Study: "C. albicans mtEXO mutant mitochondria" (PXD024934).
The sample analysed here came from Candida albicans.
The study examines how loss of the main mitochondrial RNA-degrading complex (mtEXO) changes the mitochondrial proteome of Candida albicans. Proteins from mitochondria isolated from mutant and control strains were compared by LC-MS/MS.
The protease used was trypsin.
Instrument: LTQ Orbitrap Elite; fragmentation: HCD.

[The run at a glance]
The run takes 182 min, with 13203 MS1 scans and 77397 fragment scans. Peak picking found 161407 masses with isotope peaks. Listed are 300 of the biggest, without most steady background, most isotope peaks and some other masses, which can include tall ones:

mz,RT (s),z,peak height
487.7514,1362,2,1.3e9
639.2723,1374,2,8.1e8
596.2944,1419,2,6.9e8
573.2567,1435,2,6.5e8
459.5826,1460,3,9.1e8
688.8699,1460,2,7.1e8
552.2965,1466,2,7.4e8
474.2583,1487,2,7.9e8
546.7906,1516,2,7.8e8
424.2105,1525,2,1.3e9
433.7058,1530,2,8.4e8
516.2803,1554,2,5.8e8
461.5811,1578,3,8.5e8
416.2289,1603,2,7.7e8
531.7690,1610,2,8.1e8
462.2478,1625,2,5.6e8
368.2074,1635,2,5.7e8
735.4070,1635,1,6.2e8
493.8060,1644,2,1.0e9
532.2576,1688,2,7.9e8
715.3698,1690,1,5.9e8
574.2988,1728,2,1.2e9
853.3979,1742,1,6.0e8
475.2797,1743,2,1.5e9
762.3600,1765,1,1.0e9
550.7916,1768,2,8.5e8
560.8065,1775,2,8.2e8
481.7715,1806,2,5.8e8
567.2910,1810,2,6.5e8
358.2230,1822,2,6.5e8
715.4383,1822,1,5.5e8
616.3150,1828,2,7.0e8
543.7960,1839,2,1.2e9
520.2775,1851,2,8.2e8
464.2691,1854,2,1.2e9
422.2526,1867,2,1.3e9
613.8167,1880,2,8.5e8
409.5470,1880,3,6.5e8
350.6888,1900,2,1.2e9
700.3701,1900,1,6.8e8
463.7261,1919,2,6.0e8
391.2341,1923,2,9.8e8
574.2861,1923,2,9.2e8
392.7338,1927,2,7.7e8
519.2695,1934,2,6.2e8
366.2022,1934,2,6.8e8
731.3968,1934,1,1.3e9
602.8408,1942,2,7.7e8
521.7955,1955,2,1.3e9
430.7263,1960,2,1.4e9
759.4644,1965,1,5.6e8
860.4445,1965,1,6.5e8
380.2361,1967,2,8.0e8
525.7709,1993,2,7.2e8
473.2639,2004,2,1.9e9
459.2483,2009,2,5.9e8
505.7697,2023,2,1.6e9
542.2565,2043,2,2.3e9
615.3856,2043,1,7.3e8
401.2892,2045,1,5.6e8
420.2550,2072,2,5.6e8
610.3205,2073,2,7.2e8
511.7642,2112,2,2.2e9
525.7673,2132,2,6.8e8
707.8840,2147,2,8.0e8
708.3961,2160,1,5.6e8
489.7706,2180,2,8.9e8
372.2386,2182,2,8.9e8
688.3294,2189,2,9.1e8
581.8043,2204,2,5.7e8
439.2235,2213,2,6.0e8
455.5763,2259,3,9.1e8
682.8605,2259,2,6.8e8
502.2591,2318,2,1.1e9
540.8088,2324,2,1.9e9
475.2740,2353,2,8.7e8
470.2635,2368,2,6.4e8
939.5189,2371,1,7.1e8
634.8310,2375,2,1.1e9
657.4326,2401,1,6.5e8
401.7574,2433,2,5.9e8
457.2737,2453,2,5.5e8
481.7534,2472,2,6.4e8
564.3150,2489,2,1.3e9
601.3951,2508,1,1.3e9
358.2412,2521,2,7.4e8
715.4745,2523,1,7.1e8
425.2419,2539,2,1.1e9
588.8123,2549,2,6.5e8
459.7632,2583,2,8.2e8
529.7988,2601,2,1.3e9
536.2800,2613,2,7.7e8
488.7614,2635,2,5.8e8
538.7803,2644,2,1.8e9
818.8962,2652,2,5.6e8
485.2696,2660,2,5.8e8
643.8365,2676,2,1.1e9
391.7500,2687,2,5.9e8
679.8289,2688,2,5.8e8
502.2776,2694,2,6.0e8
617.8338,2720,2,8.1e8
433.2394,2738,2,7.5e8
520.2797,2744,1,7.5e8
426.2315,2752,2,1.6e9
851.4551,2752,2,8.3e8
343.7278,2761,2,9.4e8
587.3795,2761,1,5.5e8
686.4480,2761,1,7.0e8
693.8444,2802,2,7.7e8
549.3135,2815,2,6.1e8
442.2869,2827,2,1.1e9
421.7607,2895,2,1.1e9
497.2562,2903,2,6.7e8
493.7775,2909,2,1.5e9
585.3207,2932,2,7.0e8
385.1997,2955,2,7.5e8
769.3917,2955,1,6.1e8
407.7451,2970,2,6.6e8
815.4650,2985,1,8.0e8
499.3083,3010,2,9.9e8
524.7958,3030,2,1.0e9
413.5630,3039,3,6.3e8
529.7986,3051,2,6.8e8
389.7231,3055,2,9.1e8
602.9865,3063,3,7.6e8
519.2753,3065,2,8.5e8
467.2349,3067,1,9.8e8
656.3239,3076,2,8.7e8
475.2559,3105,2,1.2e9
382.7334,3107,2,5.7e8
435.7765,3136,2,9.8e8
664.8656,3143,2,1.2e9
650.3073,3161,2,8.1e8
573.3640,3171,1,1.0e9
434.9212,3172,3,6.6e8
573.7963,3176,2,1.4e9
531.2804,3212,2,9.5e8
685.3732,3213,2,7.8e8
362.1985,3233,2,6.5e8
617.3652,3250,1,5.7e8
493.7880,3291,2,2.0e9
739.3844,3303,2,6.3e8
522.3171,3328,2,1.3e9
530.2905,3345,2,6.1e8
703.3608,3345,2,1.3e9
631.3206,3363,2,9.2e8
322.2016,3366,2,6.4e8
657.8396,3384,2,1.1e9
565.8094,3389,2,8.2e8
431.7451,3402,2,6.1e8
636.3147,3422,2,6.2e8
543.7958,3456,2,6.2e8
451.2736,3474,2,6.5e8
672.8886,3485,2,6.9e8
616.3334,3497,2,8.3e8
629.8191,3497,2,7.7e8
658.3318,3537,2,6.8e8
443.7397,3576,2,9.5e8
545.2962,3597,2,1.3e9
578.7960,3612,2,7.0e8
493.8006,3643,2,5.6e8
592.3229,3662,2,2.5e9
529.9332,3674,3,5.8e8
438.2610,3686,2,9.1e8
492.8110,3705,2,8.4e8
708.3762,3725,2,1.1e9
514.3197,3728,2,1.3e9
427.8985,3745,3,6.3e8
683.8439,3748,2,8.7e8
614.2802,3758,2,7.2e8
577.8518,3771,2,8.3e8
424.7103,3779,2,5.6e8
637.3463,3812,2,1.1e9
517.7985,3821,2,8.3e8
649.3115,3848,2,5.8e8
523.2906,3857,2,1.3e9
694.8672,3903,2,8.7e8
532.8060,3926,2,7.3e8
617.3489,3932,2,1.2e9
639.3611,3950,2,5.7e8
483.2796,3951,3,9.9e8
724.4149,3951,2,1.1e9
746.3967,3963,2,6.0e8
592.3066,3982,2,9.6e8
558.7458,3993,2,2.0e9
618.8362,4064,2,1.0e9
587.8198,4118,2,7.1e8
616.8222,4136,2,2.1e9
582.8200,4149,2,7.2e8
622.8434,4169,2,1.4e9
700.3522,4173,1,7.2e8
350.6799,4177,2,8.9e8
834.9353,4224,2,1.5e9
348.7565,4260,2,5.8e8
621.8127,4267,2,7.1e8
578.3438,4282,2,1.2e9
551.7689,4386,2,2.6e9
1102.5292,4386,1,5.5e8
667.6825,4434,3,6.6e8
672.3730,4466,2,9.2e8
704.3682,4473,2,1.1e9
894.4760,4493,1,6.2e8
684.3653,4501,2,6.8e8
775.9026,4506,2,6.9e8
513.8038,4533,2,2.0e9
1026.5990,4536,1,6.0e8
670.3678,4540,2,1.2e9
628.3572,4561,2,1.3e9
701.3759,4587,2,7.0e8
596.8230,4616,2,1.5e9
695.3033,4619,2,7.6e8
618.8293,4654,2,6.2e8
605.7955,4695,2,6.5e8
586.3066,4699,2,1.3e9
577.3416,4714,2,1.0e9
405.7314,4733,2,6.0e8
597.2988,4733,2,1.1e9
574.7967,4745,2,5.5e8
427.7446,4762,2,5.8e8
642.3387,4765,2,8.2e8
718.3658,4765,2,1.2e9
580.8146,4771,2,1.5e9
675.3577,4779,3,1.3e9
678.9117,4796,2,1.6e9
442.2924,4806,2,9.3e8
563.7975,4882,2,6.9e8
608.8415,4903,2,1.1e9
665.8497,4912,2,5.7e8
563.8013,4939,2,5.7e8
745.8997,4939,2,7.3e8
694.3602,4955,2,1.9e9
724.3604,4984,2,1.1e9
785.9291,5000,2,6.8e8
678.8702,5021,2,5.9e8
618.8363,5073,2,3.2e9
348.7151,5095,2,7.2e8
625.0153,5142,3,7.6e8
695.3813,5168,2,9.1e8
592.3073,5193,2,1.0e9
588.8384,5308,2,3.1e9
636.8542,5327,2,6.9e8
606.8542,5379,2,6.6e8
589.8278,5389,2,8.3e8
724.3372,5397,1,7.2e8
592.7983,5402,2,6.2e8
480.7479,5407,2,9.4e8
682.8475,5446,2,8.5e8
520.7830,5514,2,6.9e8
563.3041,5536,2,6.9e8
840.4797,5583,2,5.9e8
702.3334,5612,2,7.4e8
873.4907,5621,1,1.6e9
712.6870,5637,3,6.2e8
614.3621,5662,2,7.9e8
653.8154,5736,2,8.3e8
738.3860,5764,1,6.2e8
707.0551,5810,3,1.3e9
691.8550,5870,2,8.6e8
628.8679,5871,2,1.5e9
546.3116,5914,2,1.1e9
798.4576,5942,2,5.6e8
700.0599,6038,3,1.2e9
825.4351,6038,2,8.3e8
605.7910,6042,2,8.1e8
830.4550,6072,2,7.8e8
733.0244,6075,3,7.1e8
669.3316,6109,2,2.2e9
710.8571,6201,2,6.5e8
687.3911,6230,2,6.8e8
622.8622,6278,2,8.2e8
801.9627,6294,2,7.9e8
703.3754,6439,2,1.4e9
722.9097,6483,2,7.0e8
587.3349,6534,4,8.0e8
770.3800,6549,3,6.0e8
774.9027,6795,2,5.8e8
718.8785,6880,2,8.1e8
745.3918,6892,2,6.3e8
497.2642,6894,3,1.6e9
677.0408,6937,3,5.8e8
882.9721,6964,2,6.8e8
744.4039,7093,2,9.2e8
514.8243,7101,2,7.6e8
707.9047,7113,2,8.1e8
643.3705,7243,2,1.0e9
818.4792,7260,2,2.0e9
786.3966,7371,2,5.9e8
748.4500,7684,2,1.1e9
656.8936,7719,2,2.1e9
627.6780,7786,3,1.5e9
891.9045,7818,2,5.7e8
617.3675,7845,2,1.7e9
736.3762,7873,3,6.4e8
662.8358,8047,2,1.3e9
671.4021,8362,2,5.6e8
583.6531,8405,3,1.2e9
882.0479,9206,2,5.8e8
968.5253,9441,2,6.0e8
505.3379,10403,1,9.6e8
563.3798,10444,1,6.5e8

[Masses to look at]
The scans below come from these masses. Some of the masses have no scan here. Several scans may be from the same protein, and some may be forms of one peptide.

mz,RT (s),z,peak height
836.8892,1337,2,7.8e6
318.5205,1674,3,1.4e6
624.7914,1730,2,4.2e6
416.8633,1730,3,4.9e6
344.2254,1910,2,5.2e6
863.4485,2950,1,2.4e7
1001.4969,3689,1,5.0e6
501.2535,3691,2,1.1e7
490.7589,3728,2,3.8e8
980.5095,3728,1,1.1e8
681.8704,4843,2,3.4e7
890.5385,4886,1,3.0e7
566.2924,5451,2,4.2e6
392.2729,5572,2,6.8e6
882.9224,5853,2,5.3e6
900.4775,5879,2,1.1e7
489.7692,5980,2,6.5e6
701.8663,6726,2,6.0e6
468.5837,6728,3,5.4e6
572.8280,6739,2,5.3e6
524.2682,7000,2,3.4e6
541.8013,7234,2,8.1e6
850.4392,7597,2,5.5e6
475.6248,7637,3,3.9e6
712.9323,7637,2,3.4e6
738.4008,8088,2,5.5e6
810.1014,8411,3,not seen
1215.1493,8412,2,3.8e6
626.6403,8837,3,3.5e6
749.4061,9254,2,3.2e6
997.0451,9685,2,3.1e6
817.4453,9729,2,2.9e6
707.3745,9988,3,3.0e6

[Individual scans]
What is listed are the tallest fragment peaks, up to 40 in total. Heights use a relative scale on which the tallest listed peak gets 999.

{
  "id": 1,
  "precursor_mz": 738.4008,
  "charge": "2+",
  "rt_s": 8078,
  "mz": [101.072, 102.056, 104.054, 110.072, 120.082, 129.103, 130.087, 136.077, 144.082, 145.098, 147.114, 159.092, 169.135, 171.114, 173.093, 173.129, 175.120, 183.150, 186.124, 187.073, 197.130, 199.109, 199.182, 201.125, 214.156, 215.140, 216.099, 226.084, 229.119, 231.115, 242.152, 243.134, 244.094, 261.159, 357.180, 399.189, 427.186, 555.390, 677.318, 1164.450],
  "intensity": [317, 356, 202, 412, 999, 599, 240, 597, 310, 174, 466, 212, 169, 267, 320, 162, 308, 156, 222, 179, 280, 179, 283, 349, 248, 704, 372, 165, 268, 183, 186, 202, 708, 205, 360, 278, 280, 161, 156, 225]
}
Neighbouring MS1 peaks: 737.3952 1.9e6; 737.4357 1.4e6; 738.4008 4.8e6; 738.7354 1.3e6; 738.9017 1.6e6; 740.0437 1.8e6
Ion assignments: no assignments
Match: unknown

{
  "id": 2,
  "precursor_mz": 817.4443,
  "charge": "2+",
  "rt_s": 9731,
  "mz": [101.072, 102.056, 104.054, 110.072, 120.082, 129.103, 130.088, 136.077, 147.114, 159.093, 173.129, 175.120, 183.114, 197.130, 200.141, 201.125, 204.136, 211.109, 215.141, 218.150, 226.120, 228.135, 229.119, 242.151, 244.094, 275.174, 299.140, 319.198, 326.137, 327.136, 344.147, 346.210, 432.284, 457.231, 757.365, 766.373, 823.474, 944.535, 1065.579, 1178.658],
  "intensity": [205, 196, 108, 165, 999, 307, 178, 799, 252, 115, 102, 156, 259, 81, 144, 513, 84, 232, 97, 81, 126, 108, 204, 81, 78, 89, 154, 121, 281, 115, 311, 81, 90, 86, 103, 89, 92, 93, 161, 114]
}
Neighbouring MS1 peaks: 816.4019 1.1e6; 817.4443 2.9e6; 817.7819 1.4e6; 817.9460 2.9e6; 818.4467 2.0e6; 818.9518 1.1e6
Ion assignments: no assignments
Match: no confident match

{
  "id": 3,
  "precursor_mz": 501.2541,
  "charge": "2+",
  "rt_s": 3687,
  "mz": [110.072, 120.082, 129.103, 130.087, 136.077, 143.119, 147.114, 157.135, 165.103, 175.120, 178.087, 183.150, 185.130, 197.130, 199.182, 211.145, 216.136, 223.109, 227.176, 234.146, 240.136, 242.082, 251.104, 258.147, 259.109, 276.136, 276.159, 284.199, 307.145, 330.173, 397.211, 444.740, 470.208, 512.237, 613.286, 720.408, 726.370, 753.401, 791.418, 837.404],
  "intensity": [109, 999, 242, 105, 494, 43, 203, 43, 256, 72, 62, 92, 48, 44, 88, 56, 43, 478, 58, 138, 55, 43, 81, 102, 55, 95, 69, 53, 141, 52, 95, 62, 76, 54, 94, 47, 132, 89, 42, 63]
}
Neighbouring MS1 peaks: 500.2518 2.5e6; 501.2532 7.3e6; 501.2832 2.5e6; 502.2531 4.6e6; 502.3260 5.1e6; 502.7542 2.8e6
Ion assignments: 120.082: immonium F, 136.077: immonium Y, 223.109: YS-CO internal, 129.103: y1-H2O, 147.114: y1, 307.145: y5^2+, 234.146: y2, 726.370: y6, 130.087: y1-NH3, 276.136: b2, 397.211: y3, 613.286: y5, 251.104: YS internal, 837.404: y7-NH3, 259.109: b2-NH3, 512.237: y4, 216.136: y2-H2O
Match: FQLTDYSK (0.99)
Protein: RING-type E3 ubiquitin transferase (CAALFM_C304970CA, Q5AND8)

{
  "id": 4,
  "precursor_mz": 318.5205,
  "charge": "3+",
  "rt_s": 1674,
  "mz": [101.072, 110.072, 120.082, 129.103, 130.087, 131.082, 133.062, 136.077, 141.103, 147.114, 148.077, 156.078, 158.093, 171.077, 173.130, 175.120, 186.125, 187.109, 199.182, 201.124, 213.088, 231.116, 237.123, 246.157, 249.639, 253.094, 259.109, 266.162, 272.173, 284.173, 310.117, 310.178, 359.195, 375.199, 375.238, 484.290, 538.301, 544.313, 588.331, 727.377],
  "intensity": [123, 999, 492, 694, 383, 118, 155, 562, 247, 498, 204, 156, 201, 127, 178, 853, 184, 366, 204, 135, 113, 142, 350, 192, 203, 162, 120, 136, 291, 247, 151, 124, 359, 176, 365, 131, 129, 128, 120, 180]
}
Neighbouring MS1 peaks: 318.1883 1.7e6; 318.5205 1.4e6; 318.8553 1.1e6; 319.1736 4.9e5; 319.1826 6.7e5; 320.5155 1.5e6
Ion assignments: 110.072: immonium H, 129.103: y1-H2O, 147.114: y1, 130.087: y1-NH3, 284.173: y2, 199.182: a2, 727.377: y6, 266.162: y2-H2O, 484.290: y4, 101.072: immonium Q
Match: LIDQSLHK (0.80)
Protein: Cytosolic neutral trehalase (NTC1, P52494), if the peptide is right

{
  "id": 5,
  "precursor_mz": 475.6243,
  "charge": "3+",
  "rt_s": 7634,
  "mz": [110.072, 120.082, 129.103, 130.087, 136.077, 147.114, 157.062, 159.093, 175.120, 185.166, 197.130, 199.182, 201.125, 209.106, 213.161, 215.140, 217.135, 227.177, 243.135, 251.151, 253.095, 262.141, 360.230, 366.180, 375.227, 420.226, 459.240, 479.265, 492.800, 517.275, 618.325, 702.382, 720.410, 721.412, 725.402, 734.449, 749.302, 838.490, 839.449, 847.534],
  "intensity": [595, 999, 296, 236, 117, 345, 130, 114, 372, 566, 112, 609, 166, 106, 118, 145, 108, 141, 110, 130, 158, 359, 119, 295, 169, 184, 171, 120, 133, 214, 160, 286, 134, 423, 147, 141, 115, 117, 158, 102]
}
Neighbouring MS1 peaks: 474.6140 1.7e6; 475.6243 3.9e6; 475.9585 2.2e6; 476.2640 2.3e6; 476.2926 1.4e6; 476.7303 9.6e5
Ion assignments: 120.082: immonium F, 199.182: II-CO internal, 110.072: immonium H, 185.166: a2, 262.141: y2, 147.114: y1, 129.103: y1-H2O, 366.180: IDH internal, 130.087: y1-NH3, 375.227: y3, 253.095: DH internal, 227.177: II internal, 734.449: y6, 492.800: y8^2+, 251.151: HL internal, 479.265: IIDH internal, 360.230: LFV internal, 213.161: b2, 838.490: b7, 847.534: y7
Match: VIIDHLFVIIDK (0.99)
Protein: RING-type E3 ubiquitin transferase (CAALFM_C304970CA, Q5AND8)

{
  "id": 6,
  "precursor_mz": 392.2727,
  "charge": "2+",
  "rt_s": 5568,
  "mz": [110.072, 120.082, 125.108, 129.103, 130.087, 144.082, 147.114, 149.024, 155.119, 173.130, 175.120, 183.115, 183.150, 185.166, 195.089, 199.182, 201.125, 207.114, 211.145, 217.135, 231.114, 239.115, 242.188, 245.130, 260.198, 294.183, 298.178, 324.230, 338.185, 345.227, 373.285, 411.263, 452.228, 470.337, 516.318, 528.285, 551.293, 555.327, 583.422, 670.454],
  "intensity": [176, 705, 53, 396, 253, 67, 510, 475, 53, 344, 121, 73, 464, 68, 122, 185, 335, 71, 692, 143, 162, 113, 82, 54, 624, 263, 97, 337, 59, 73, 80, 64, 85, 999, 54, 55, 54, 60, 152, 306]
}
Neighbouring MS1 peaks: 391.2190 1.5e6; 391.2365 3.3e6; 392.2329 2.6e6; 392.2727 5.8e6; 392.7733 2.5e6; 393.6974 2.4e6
Ion assignments: 470.337: y4, 211.145: IP internal, 260.198: y2, 147.114: y1, 183.150: IP-CO internal, 129.103: y1-H2O, 173.130: a2, 324.230: IPI internal, 201.125: b2, 670.454: y6, 130.087: y1-NH3, 583.422: y5, 298.178: SIP internal, 242.188: y2-H2O, 373.285: y3, 183.115: b2-H2O, 411.263: b4
Match: LSIPILK (0.70); ISLPILK (0.20); LSLPILK (0.10)
The sequence fits with Ile and with Leu.
Protein: RING-type E3 ubiquitin transferase (CAALFM_C304970CA, Q5AND8)

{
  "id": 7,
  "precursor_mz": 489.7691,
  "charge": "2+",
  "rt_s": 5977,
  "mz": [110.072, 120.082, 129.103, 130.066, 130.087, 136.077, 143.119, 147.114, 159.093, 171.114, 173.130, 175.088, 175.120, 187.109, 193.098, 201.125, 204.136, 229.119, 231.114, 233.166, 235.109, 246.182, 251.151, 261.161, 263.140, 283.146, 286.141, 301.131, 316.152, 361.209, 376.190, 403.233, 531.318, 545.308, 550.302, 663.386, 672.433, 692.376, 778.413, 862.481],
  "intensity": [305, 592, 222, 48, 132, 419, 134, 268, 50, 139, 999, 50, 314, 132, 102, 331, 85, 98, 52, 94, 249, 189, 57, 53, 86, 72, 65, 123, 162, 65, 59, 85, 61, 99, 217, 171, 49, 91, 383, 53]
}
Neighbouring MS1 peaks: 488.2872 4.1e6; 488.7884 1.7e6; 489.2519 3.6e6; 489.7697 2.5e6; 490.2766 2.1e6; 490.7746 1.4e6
Ion assignments: 173.130: a2, 120.082: immonium F, 778.413: y6, 201.125: b2, 175.120: y1, 550.302: y4, 663.386: y5, 316.152: b3, 229.119: LD internal, 233.166: LF-CO internal, 403.233: y3, 376.190: DLF internal, 261.161: LF internal
Match: SLDLFIDR (0.99)
Protein: RING-type E3 ubiquitin transferase (CAALFM_C304970CA, Q5AND8)

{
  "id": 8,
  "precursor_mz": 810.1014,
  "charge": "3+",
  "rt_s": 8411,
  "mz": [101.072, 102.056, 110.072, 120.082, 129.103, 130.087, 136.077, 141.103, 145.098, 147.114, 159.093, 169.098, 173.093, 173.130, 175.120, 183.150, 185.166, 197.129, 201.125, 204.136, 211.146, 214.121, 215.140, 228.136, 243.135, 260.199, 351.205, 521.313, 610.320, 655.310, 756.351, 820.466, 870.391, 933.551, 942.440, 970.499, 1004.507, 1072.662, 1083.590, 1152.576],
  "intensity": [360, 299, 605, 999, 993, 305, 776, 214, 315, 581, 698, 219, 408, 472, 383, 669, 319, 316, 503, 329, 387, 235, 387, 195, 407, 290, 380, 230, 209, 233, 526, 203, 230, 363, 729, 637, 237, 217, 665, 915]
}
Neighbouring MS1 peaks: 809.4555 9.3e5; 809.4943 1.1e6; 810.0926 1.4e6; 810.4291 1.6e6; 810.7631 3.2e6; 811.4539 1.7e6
Ion assignments: 1152.576: y9, 136.077: immonium Y, 942.440: y7, 159.093: immonium W, 756.351: y6, 175.120: y1, 933.551: b9, 101.072: immonium Q, 102.056: immonium E, 655.310: y5, 610.320: b6, 820.466: b8
Match: VVGPEQPILITEPIWTETSYR (0.90)
Protein: Actin-related protein 4 (ARP4, Q5AC48)

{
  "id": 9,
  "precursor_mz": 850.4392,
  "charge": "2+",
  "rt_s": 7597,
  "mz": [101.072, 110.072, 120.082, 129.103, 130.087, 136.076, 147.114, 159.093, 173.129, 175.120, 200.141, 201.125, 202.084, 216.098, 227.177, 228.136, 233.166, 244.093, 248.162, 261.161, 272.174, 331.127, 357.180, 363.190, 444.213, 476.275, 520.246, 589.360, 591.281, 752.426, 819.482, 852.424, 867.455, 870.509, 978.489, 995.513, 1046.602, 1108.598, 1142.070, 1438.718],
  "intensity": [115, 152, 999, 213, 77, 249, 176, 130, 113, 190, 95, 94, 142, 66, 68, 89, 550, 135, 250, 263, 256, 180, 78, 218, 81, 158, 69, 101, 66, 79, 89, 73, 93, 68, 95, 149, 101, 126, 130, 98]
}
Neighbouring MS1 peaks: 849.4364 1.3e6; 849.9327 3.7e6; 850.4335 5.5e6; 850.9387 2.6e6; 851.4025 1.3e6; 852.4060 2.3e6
Ion assignments: 120.082: immonium F, 233.166: a2, 261.161: b2, 248.162: y2, 136.076: immonium Y, 363.190: y3, 129.103: y1-H2O, 331.127: SNE internal, 147.114: y1, 476.275: y4, 995.513: y8, 202.084: SN internal, 244.093: NE internal, 1108.598: y9, 101.072: immonium Q, 173.129: LS-CO internal, 589.360: y5, 1438.718: y12, 978.489: y8-NH3, 201.125: LS internal, 867.455: y7, 444.213: LSNE internal, 752.426: y6, 357.180: NEI internal, 130.087: y1-NH3, 520.246: IQDY internal, 227.177: LI internal, 216.098: NE-CO internal, 591.281: b5
Match: FLSNEIQDYLIDTK at M+1 (0.99)
Protein: Actin-related protein 4 (ARP4, Q5AC48)

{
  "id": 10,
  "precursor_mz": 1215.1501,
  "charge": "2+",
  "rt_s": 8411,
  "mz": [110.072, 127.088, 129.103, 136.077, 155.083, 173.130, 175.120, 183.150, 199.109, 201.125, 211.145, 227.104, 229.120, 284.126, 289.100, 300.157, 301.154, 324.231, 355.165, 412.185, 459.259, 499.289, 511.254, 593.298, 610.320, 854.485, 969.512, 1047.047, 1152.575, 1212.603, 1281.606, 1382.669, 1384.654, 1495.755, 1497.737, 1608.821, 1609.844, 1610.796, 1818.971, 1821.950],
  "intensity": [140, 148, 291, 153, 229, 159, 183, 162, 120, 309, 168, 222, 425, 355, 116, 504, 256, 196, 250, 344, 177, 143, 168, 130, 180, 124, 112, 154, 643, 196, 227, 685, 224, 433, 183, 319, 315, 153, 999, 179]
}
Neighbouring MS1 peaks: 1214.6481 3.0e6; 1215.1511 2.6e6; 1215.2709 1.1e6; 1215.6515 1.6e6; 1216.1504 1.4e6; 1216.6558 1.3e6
Ion assignments: 1818.971: y15, 1382.669: y11, 1152.575: y9, 1495.755: y12, 284.126: GPE internal, 412.185: GPEQ internal, 1608.821: y13, 355.165: PEQ internal, 1281.606: y10, 324.231: PIL internal, 175.120: y1, 610.320: b6, 136.077: immonium Y, 593.298: b6-NH3
Match: VVGPEQPILITEPIWTETSYR at M+1 (0.90)
Protein: Actin-related protein 4 (ARP4, Q5AC48)

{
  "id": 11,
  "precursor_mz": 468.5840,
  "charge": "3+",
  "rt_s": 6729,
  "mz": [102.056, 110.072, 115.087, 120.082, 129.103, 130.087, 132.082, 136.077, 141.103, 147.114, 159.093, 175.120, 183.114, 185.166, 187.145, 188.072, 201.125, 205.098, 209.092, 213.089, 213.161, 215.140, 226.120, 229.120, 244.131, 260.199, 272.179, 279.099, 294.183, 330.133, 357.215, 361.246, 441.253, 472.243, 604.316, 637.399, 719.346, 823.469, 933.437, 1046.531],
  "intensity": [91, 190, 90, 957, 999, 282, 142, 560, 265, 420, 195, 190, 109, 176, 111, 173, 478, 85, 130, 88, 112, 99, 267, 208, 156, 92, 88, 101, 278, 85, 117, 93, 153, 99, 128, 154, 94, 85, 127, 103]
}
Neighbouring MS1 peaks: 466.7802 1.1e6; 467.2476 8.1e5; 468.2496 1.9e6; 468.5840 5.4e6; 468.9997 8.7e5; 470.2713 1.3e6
Ion assignments: 129.103: y1-H2O, 120.082: immonium F, 136.077: immonium Y, 201.125: a2, 147.114: y1, 130.087: y1-NH3, 294.183: y2, 229.120: b2, 244.131: DK internal, 441.253: y3, 604.316: y4, 933.437: y7, 357.215: b3, 1046.531: y8, 279.099: DY internal, 472.243: DKID internal, 719.346: y5, 330.133: DVD internal
Match: IDKIDVDYFFK at M+1 (0.99)
Protein: RING-type E3 ubiquitin transferase (CAALFM_C304970CA, Q5AND8)

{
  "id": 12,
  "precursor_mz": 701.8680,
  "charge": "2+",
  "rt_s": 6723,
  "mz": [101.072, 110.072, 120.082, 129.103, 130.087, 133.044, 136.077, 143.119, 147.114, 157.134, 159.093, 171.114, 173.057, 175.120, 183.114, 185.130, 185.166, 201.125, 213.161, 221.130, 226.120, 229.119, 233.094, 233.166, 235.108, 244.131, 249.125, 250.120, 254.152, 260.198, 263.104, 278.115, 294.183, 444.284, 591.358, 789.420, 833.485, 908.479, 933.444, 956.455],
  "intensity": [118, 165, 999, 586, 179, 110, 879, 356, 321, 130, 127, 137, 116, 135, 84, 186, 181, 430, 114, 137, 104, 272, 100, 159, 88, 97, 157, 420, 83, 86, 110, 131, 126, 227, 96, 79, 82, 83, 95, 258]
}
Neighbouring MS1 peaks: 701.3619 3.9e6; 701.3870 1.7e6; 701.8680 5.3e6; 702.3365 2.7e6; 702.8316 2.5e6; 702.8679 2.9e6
Ion assignments: 120.082: immonium F, 136.077: immonium Y, 129.103: y1-H2O, 201.125: a2, 147.114: y1, 229.119: b2, 130.087: y1-NH3, 294.183: y2, 933.444: y7
Match: IDKIDVDYFFK (0.90)
Protein: RING-type E3 ubiquitin transferase (CAALFM_C304970CA, Q5AND8)

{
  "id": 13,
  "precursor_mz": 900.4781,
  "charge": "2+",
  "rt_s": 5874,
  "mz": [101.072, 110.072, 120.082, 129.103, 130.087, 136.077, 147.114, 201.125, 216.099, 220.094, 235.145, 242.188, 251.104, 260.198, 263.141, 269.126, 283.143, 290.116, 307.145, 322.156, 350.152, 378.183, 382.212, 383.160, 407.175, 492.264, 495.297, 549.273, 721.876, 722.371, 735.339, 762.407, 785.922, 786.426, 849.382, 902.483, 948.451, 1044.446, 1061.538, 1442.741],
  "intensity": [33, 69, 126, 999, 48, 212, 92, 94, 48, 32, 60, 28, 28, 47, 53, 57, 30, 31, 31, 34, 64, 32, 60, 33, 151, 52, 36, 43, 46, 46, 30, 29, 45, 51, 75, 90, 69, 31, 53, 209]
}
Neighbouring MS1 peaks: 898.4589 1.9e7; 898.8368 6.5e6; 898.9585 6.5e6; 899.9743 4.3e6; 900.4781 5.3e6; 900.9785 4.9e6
Ion assignments: no assignments
Match: not identified

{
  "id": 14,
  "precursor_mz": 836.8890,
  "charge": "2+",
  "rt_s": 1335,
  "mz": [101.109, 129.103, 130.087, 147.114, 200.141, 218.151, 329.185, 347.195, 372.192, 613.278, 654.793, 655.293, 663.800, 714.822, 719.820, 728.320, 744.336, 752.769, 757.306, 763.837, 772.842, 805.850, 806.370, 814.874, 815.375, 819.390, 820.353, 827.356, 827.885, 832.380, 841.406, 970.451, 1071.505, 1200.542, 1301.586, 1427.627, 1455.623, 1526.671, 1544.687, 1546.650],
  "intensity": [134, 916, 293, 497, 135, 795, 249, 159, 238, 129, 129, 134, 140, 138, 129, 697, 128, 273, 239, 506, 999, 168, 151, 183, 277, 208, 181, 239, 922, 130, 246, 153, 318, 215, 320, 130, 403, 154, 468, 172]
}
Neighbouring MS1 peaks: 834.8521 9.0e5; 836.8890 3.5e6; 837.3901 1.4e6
Ion assignments: no assignments
Match: none found

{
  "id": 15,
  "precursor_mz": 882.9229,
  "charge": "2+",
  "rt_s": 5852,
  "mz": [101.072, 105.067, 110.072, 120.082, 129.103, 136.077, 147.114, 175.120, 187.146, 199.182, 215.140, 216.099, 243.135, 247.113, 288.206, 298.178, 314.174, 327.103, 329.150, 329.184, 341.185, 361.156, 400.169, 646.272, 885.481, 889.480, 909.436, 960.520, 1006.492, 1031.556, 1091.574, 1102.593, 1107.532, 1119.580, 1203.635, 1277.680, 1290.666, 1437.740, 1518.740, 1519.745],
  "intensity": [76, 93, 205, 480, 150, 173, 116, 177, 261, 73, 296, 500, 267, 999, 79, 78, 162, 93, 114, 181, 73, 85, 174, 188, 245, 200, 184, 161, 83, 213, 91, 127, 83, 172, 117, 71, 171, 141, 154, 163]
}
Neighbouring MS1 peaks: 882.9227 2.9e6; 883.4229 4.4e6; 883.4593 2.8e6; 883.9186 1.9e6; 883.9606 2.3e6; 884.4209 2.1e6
Ion assignments: 247.113: y2, 215.140: a2, 243.135: b2, 110.072: immonium H, 646.272: y6, 909.436: b8, 400.169: PGMN internal, 1119.580: b10, 1519.745: b14 iso1, 314.174: b3, 1518.740: b14, 1091.574: a10, 361.156: y3, 1006.492: b9
Match: LEAIESEHPIPGMNPM (0.90)
Protein: RING-type E3 ubiquitin transferase (CAALFM_C304970CA, Q5AND8)

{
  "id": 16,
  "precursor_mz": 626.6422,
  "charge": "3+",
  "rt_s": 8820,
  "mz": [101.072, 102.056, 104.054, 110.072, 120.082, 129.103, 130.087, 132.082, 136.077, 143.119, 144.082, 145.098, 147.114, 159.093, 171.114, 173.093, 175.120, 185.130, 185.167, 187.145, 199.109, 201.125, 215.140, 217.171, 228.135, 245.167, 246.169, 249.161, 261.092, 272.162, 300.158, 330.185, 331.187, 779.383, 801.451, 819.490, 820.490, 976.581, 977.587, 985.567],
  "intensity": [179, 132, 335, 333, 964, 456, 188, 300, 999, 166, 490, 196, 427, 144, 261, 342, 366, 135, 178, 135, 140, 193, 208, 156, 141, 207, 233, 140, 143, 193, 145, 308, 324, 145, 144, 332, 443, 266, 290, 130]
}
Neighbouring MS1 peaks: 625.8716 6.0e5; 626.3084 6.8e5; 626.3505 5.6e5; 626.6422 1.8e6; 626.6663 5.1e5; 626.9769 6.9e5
Ion assignments: 136.077: immonium Y, 120.082: immonium F, 129.103: y1-H2O, 147.114: y1, 104.054: immonium M, 110.072: immonium H, 171.114: a2, 130.087: y1-NH3, 779.383: y6, 199.109: b2, 102.056: immonium E
Match: TPMEYLYTVYHNAFK at M+1 (0.50)
Protein: RING-type E3 ubiquitin transferase (CAALFM_C304970CA, Q5AND8), if the peptide is right

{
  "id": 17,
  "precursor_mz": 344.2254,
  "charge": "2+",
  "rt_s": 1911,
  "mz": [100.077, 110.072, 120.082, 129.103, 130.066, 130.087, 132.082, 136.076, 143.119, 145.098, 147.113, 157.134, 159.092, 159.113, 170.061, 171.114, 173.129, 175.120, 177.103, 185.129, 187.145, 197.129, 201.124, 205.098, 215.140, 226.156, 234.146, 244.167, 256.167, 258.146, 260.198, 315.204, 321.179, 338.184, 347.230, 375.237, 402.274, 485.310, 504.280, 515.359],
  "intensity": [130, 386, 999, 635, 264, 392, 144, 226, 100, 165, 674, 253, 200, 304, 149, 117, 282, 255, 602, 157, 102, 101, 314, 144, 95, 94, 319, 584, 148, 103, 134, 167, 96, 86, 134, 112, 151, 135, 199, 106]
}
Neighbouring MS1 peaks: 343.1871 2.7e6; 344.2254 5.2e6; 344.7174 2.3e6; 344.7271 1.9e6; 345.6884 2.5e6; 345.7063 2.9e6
Ion assignments: 147.113: y1, 129.103: y1-H2O, 130.087: y1-NH3, 145.098: a2, 402.274: y4, 260.198: y2, 515.359: y5
Match: ATLAAIK (0.95)
Protein: Cytosolic neutral trehalase (NTC1, P52494)

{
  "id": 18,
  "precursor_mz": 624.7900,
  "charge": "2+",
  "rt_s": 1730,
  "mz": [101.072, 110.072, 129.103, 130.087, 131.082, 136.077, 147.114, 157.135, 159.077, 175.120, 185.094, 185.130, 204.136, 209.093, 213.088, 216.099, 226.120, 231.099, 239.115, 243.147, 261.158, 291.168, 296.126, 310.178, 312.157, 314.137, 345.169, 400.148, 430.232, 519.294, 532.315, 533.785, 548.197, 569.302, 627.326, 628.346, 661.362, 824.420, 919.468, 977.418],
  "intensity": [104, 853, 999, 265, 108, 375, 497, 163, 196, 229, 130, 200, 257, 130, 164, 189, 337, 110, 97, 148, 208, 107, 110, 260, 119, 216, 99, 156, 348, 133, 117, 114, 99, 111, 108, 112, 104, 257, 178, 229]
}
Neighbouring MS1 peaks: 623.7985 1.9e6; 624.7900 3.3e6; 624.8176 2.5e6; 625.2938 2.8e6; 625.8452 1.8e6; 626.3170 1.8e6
Ion assignments: 129.103: y1-H2O, 110.072: immonium H, 147.114: y1, 136.077: immonium Y, 430.232: y4, 130.087: y1-NH3, 204.136: y2, 977.418: y8, 159.077: b2, 131.082: a2, 548.197: SC[Carbamidomethyl]YH internal
Match: TGLSC[Carbamidomethyl]YHPEGK (0.99)
Protein: Cytosolic neutral trehalase (NTC1, P52494)

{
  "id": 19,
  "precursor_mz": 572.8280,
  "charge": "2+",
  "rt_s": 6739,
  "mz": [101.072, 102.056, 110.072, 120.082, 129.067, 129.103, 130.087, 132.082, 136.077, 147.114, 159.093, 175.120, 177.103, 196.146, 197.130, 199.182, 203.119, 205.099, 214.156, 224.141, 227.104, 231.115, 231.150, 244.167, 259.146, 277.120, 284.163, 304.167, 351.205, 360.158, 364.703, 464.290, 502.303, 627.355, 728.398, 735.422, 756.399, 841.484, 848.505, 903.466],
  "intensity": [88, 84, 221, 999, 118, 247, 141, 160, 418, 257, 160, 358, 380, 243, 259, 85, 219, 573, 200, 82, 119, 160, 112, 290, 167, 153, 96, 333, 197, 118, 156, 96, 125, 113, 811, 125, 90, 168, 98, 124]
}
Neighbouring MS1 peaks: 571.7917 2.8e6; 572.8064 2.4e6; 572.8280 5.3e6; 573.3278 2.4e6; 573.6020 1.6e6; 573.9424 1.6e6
Ion assignments: 120.082: immonium F, 728.398: y6, 205.099: b2, 177.103: a2, 175.120: y1, 304.167: b3, 841.484: y7, 364.703: y6^2+, 502.303: y4, 227.104: PE internal, 102.056: immonium E
Match: GFVLPEIVDR (0.90)
Protein: RING-type E3 ubiquitin transferase (CAALFM_C304970CA, Q5AND8)
Probable second peptide in the scan: QIFEYIGFK [z=2] - 147.114: y1, 351.205: y3, 464.290: y4, 627.355: y5, 756.399: y6, 903.466: y7

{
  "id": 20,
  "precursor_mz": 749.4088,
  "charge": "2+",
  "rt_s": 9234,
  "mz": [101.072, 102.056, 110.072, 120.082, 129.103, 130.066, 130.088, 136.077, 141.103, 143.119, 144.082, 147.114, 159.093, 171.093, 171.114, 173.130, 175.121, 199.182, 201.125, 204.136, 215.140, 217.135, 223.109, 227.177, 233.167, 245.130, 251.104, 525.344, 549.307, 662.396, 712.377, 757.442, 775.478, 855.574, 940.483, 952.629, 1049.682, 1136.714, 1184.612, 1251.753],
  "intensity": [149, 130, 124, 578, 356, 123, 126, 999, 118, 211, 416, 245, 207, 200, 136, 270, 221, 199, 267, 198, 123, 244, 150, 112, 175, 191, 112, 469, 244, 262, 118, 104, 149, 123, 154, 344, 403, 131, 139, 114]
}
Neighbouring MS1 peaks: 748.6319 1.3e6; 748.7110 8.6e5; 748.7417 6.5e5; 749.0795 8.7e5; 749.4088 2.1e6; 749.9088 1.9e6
Ion assignments: 136.077: immonium Y, 120.082: immonium F, 129.103: y1-H2O, 173.130: a2, 201.125: b2, 147.114: y1, 549.307: y5, 204.136: y2, 940.483: y8, 1184.612: y10, 130.088: y1-NH3, 712.377: y6
Match: LSLPFLDYPTFGK (0.99)
Protein: RING-type E3 ubiquitin transferase (CAALFM_C304970CA, Q5AND8)

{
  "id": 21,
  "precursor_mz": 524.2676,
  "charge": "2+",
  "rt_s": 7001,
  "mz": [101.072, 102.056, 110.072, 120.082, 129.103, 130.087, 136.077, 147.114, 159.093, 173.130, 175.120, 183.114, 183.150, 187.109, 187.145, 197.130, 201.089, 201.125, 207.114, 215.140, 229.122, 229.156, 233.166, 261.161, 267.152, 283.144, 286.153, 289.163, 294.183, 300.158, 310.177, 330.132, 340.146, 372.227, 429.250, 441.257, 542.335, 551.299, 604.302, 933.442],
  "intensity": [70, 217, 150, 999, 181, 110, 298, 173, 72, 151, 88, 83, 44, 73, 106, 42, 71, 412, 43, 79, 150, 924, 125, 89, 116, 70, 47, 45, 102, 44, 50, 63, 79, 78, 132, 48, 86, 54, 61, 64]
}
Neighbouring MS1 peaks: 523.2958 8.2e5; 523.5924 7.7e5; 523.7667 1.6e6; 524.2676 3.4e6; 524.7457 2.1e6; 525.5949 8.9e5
Ion assignments: 120.082: immonium F, 201.125: a2, 136.077: immonium Y, 129.103: y1-H2O, 147.114: y1, 229.122: b2, 130.087: y1-NH3, 294.183: y2, 933.442: y7, 330.132: DVD internal, 604.302: y4, 310.177: b3-H2O, 441.257: y3
Match: IDVDYFFK at M+1 (0.99)
Protein: RING-type E3 ubiquitin transferase (CAALFM_C304970CA, Q5AND8)

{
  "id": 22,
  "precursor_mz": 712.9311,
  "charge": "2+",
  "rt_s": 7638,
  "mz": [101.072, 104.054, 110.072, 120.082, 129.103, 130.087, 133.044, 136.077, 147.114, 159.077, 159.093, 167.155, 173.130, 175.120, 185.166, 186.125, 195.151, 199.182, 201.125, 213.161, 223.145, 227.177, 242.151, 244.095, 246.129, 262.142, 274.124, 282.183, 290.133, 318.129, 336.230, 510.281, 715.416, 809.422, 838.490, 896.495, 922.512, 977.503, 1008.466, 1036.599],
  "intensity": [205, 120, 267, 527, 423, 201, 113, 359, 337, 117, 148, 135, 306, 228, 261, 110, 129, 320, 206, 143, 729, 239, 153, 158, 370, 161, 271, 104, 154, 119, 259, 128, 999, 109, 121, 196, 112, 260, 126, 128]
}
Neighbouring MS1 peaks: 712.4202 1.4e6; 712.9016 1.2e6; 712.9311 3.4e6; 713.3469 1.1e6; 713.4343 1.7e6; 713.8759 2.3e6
Same neutral mass as scan 5, at another charge and at about the same time. Shared peaks include that scan's b2, b7, y1 and y2.
Ion assignments: 120.082: immonium F, 129.103: y1-H2O, 147.114: y1, 110.072: immonium H, 185.166: a2, 130.087: y1-NH3, 262.142: y2, 213.161: b2, 195.151: b2-H2O, 838.490: b7
Match: VIIDHLFVIIDK (0.85); PIGRVAKQSLLDK (0.05)
Another sequence also explains some of the peaks.
Protein: RING-type E3 ubiquitin transferase (CAALFM_C304970CA, Q5AND8)

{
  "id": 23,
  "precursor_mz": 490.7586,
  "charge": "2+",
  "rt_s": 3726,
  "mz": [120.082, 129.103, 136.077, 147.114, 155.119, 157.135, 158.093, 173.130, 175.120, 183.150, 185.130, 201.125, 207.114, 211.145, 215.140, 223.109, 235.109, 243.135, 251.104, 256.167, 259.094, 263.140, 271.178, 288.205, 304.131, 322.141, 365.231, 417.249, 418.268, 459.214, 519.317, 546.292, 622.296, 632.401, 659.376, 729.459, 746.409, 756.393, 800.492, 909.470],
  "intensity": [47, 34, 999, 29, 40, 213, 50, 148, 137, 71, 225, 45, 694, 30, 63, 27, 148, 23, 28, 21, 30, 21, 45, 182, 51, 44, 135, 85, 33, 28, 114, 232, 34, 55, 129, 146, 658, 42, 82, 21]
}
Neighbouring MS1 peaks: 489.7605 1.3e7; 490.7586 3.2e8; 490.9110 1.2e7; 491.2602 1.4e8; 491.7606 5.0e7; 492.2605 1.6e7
Ion assignments: 136.077: immonium Y, 207.114: a2, 746.409: y6, 546.292: y4, 288.205: y2, 235.109: b2, 173.130: SI-CO internal, 175.120: y1, 659.376: y5, 417.249: y3, 215.140: IE-CO internal, 304.131: b3-H2O, 158.093: y1-NH3, 201.125: SI internal, 271.178: y2-NH3, 322.141: b3, 259.094: EE internal, 459.214: SIEE internal, 251.104: YS internal, 223.109: YS-CO internal, 243.135: IE internal, 909.470: y7
Match: AYSIEELR (0.99)
Protein: Uncharacterized protein (CAALFM_C111670WA, A0A1D8PF63)

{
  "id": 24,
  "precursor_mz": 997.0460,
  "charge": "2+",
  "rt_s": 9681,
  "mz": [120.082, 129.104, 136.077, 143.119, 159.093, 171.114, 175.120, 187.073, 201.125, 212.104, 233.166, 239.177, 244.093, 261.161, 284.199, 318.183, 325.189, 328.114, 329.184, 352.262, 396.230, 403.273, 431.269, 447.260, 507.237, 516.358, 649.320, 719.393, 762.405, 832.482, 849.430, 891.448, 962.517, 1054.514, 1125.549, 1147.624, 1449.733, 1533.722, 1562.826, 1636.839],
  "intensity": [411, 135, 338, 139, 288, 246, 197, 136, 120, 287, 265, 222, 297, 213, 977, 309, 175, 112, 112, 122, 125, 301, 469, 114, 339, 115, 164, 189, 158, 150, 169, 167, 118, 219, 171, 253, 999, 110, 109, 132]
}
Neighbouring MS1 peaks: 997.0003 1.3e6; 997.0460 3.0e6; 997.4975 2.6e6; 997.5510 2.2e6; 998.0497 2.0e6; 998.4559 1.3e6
Ion assignments: 1449.733: y13, 284.199: b3, 431.269: b4, 120.082: immonium F, 136.077: immonium Y, 403.273: a4, 212.104: PN internal, 233.166: IF-CO internal, 171.114: b2, 1054.514: y9, 261.161: IF internal, 325.189: LPN internal, 1125.549: y10, 891.448: y8, 649.320: y6, 762.405: y7, 143.119: a2, 129.104: y1-H2O, 396.230: PNLA internal, 201.125: LS internal, 447.260: y4, 1562.826: y14
Match: GLIFLPNLAYELSDSNVK (0.99)
Protein: RING-type E3 ubiquitin transferase (CAALFM_C304970CA, Q5AND8)

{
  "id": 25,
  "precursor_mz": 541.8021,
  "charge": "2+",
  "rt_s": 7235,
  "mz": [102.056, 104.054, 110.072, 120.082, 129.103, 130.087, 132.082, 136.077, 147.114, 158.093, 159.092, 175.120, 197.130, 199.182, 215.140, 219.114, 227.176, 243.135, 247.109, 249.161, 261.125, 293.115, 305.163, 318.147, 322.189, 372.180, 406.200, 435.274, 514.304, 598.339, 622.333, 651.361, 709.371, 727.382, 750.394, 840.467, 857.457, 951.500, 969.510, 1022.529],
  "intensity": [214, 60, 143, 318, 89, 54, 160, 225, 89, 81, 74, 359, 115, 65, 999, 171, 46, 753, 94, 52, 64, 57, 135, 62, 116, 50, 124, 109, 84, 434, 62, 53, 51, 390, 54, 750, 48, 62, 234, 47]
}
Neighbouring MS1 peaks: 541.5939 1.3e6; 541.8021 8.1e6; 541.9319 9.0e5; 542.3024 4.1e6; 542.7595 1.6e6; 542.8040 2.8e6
Ion assignments: 215.140: a2, 243.135: b2, 840.467: y6, 598.339: y4, 727.382: y5, 175.120: y1, 120.082: immonium F, 969.510: y7, 136.077: immonium Y, 102.056: immonium E, 305.163: y2-NH3, 406.200: LEY internal, 322.189: y2, 435.274: y3, 158.093: y1-NH3, 951.500: y7-H2O, 293.115: EY internal, 709.371: y5-H2O, 372.180: ELE internal
Match: LELEYIFR (0.99)
Protein: RING-type E3 ubiquitin transferase (CAALFM_C304970CA, Q5AND8)

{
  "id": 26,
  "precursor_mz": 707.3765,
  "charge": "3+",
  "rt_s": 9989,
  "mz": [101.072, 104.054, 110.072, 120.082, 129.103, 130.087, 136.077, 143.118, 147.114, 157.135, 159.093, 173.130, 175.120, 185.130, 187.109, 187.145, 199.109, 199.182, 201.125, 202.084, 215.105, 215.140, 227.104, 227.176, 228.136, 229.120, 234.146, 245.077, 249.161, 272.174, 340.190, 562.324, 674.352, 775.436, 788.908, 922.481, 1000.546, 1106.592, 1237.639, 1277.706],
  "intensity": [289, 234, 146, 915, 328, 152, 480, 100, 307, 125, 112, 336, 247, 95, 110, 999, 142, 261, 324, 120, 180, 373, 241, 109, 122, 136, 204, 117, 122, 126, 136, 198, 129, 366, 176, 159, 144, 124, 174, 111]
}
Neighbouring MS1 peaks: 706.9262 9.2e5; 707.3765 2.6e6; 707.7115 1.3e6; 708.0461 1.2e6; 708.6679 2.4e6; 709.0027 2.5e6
Ion assignments: 187.145: a2, 120.082: immonium F, 215.140: b2, 175.120: y1, 104.054: immonium M, 788.908: y13^2+, 1237.639: y10, 340.190: PEL internal, 1106.592: y9
Match: TIEVTPELMDEAIDFLKR (0.90)
Protein: Cytosolic neutral trehalase (NTC1, P52494)

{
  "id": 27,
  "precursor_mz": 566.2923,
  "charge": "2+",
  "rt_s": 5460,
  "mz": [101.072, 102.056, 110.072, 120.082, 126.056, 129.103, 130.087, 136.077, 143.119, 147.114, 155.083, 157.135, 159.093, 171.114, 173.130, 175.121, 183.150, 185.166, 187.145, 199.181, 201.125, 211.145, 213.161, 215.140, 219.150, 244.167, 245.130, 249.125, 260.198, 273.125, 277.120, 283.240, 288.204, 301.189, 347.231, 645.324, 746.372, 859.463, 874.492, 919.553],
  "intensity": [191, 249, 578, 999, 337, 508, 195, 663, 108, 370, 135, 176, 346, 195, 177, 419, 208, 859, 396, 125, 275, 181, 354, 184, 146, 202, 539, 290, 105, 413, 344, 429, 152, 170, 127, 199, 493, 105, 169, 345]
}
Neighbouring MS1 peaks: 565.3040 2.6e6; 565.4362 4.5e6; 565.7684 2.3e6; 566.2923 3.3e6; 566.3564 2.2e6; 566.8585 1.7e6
Ion assignments: no assignments
Match: unassigned

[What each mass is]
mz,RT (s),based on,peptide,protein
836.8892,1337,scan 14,unassigned,-
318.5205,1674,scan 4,LIDQSLHK (uncertain),"NTC1, if the peptide is right"
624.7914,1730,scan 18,TGLSC[Carbamidomethyl]YHPEGK,NTC1
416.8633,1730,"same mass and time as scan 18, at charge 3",TGLSC[Carbamidomethyl]YHPEGK,NTC1
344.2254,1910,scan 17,ATLAAIK,NTC1
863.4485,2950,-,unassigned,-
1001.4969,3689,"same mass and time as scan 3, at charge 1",FQLTDYSK,RING-type E3 ubiquitin transferase (Q5AND8)
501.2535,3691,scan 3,FQLTDYSK,RING-type E3 ubiquitin transferase (Q5AND8)
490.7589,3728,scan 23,AYSIEELR,Uncharacterized protein (A0A1D8PF63)
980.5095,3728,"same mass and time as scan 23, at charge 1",AYSIEELR,Uncharacterized protein (A0A1D8PF63)
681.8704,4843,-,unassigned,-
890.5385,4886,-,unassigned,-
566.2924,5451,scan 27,unassigned,-
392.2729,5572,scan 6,LSIPILK (I or L uncertain),RING-type E3 ubiquitin transferase (Q5AND8)
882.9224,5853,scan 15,LEAIESEHPIPGMNPM,RING-type E3 ubiquitin transferase (Q5AND8)
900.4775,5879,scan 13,unassigned,-
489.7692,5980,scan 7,SLDLFIDR,RING-type E3 ubiquitin transferase (Q5AND8)
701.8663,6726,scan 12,IDKIDVDYFFK,RING-type E3 ubiquitin transferase (Q5AND8)
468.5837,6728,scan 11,IDKIDVDYFFK at M+1,RING-type E3 ubiquitin transferase (Q5AND8)
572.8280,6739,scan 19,GFVLPEIVDR,RING-type E3 ubiquitin transferase (Q5AND8)
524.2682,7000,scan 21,IDVDYFFK at M+1,RING-type E3 ubiquitin transferase (Q5AND8)
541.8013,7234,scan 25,LELEYIFR,RING-type E3 ubiquitin transferase (Q5AND8)
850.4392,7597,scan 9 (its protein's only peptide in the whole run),FLSNEIQDYLIDTK at M+1,ARP4 (rests on one peptide)
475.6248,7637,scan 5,VIIDHLFVIIDK,RING-type E3 ubiquitin transferase (Q5AND8)
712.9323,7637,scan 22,VIIDHLFVIIDK,RING-type E3 ubiquitin transferase (Q5AND8)
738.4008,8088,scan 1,unassigned,-
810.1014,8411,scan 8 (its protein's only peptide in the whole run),VVGPEQPILITEPIWTETSYR,ARP4 (rests on one peptide)
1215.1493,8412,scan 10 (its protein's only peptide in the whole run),VVGPEQPILITEPIWTETSYR at M+1,ARP4 (rests on one peptide)
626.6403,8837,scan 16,TPMEYLYTVYHNAFK at M+1 (only a guess),"RING-type E3 ubiquitin transferase (Q5AND8), if the peptide is right"
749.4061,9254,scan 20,LSLPFLDYPTFGK,RING-type E3 ubiquitin transferase (Q5AND8)
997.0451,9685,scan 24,GLIFLPNLAYELSDSNVK,RING-type E3 ubiquitin transferase (Q5AND8)
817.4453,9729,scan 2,unassigned,-
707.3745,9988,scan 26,TIEVTPELMDEAIDFLKR,NTC1

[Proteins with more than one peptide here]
- Scans 3, 5, 6, 7, 11, 12, 15, 19, 20, 21, 22, 24 and 25: 11 peptides of RING-type E3 ubiquitin transferase (CAALFM_C304970CA, Q5AND8). These scans cover residues 93-100, 112-129, 216-223, 355-366, 418-441, 521-536, 601-607, 765-772 and 864-873 of its 1075 residues. Scan 16 may belong here too.
- Scans 8, 9 and 10: 2 peptides of Actin-related protein 4 (ARP4, Q5AC48). These scans cover residues 98-118 and 186-199 of its 468 residues.
- Scans 17, 18 and 26: 3 peptides of Cytosolic neutral trehalase (NTC1, P52494). These scans cover residues 521-545 and 561-571 of its 907 residues. Scan 4 may belong here too.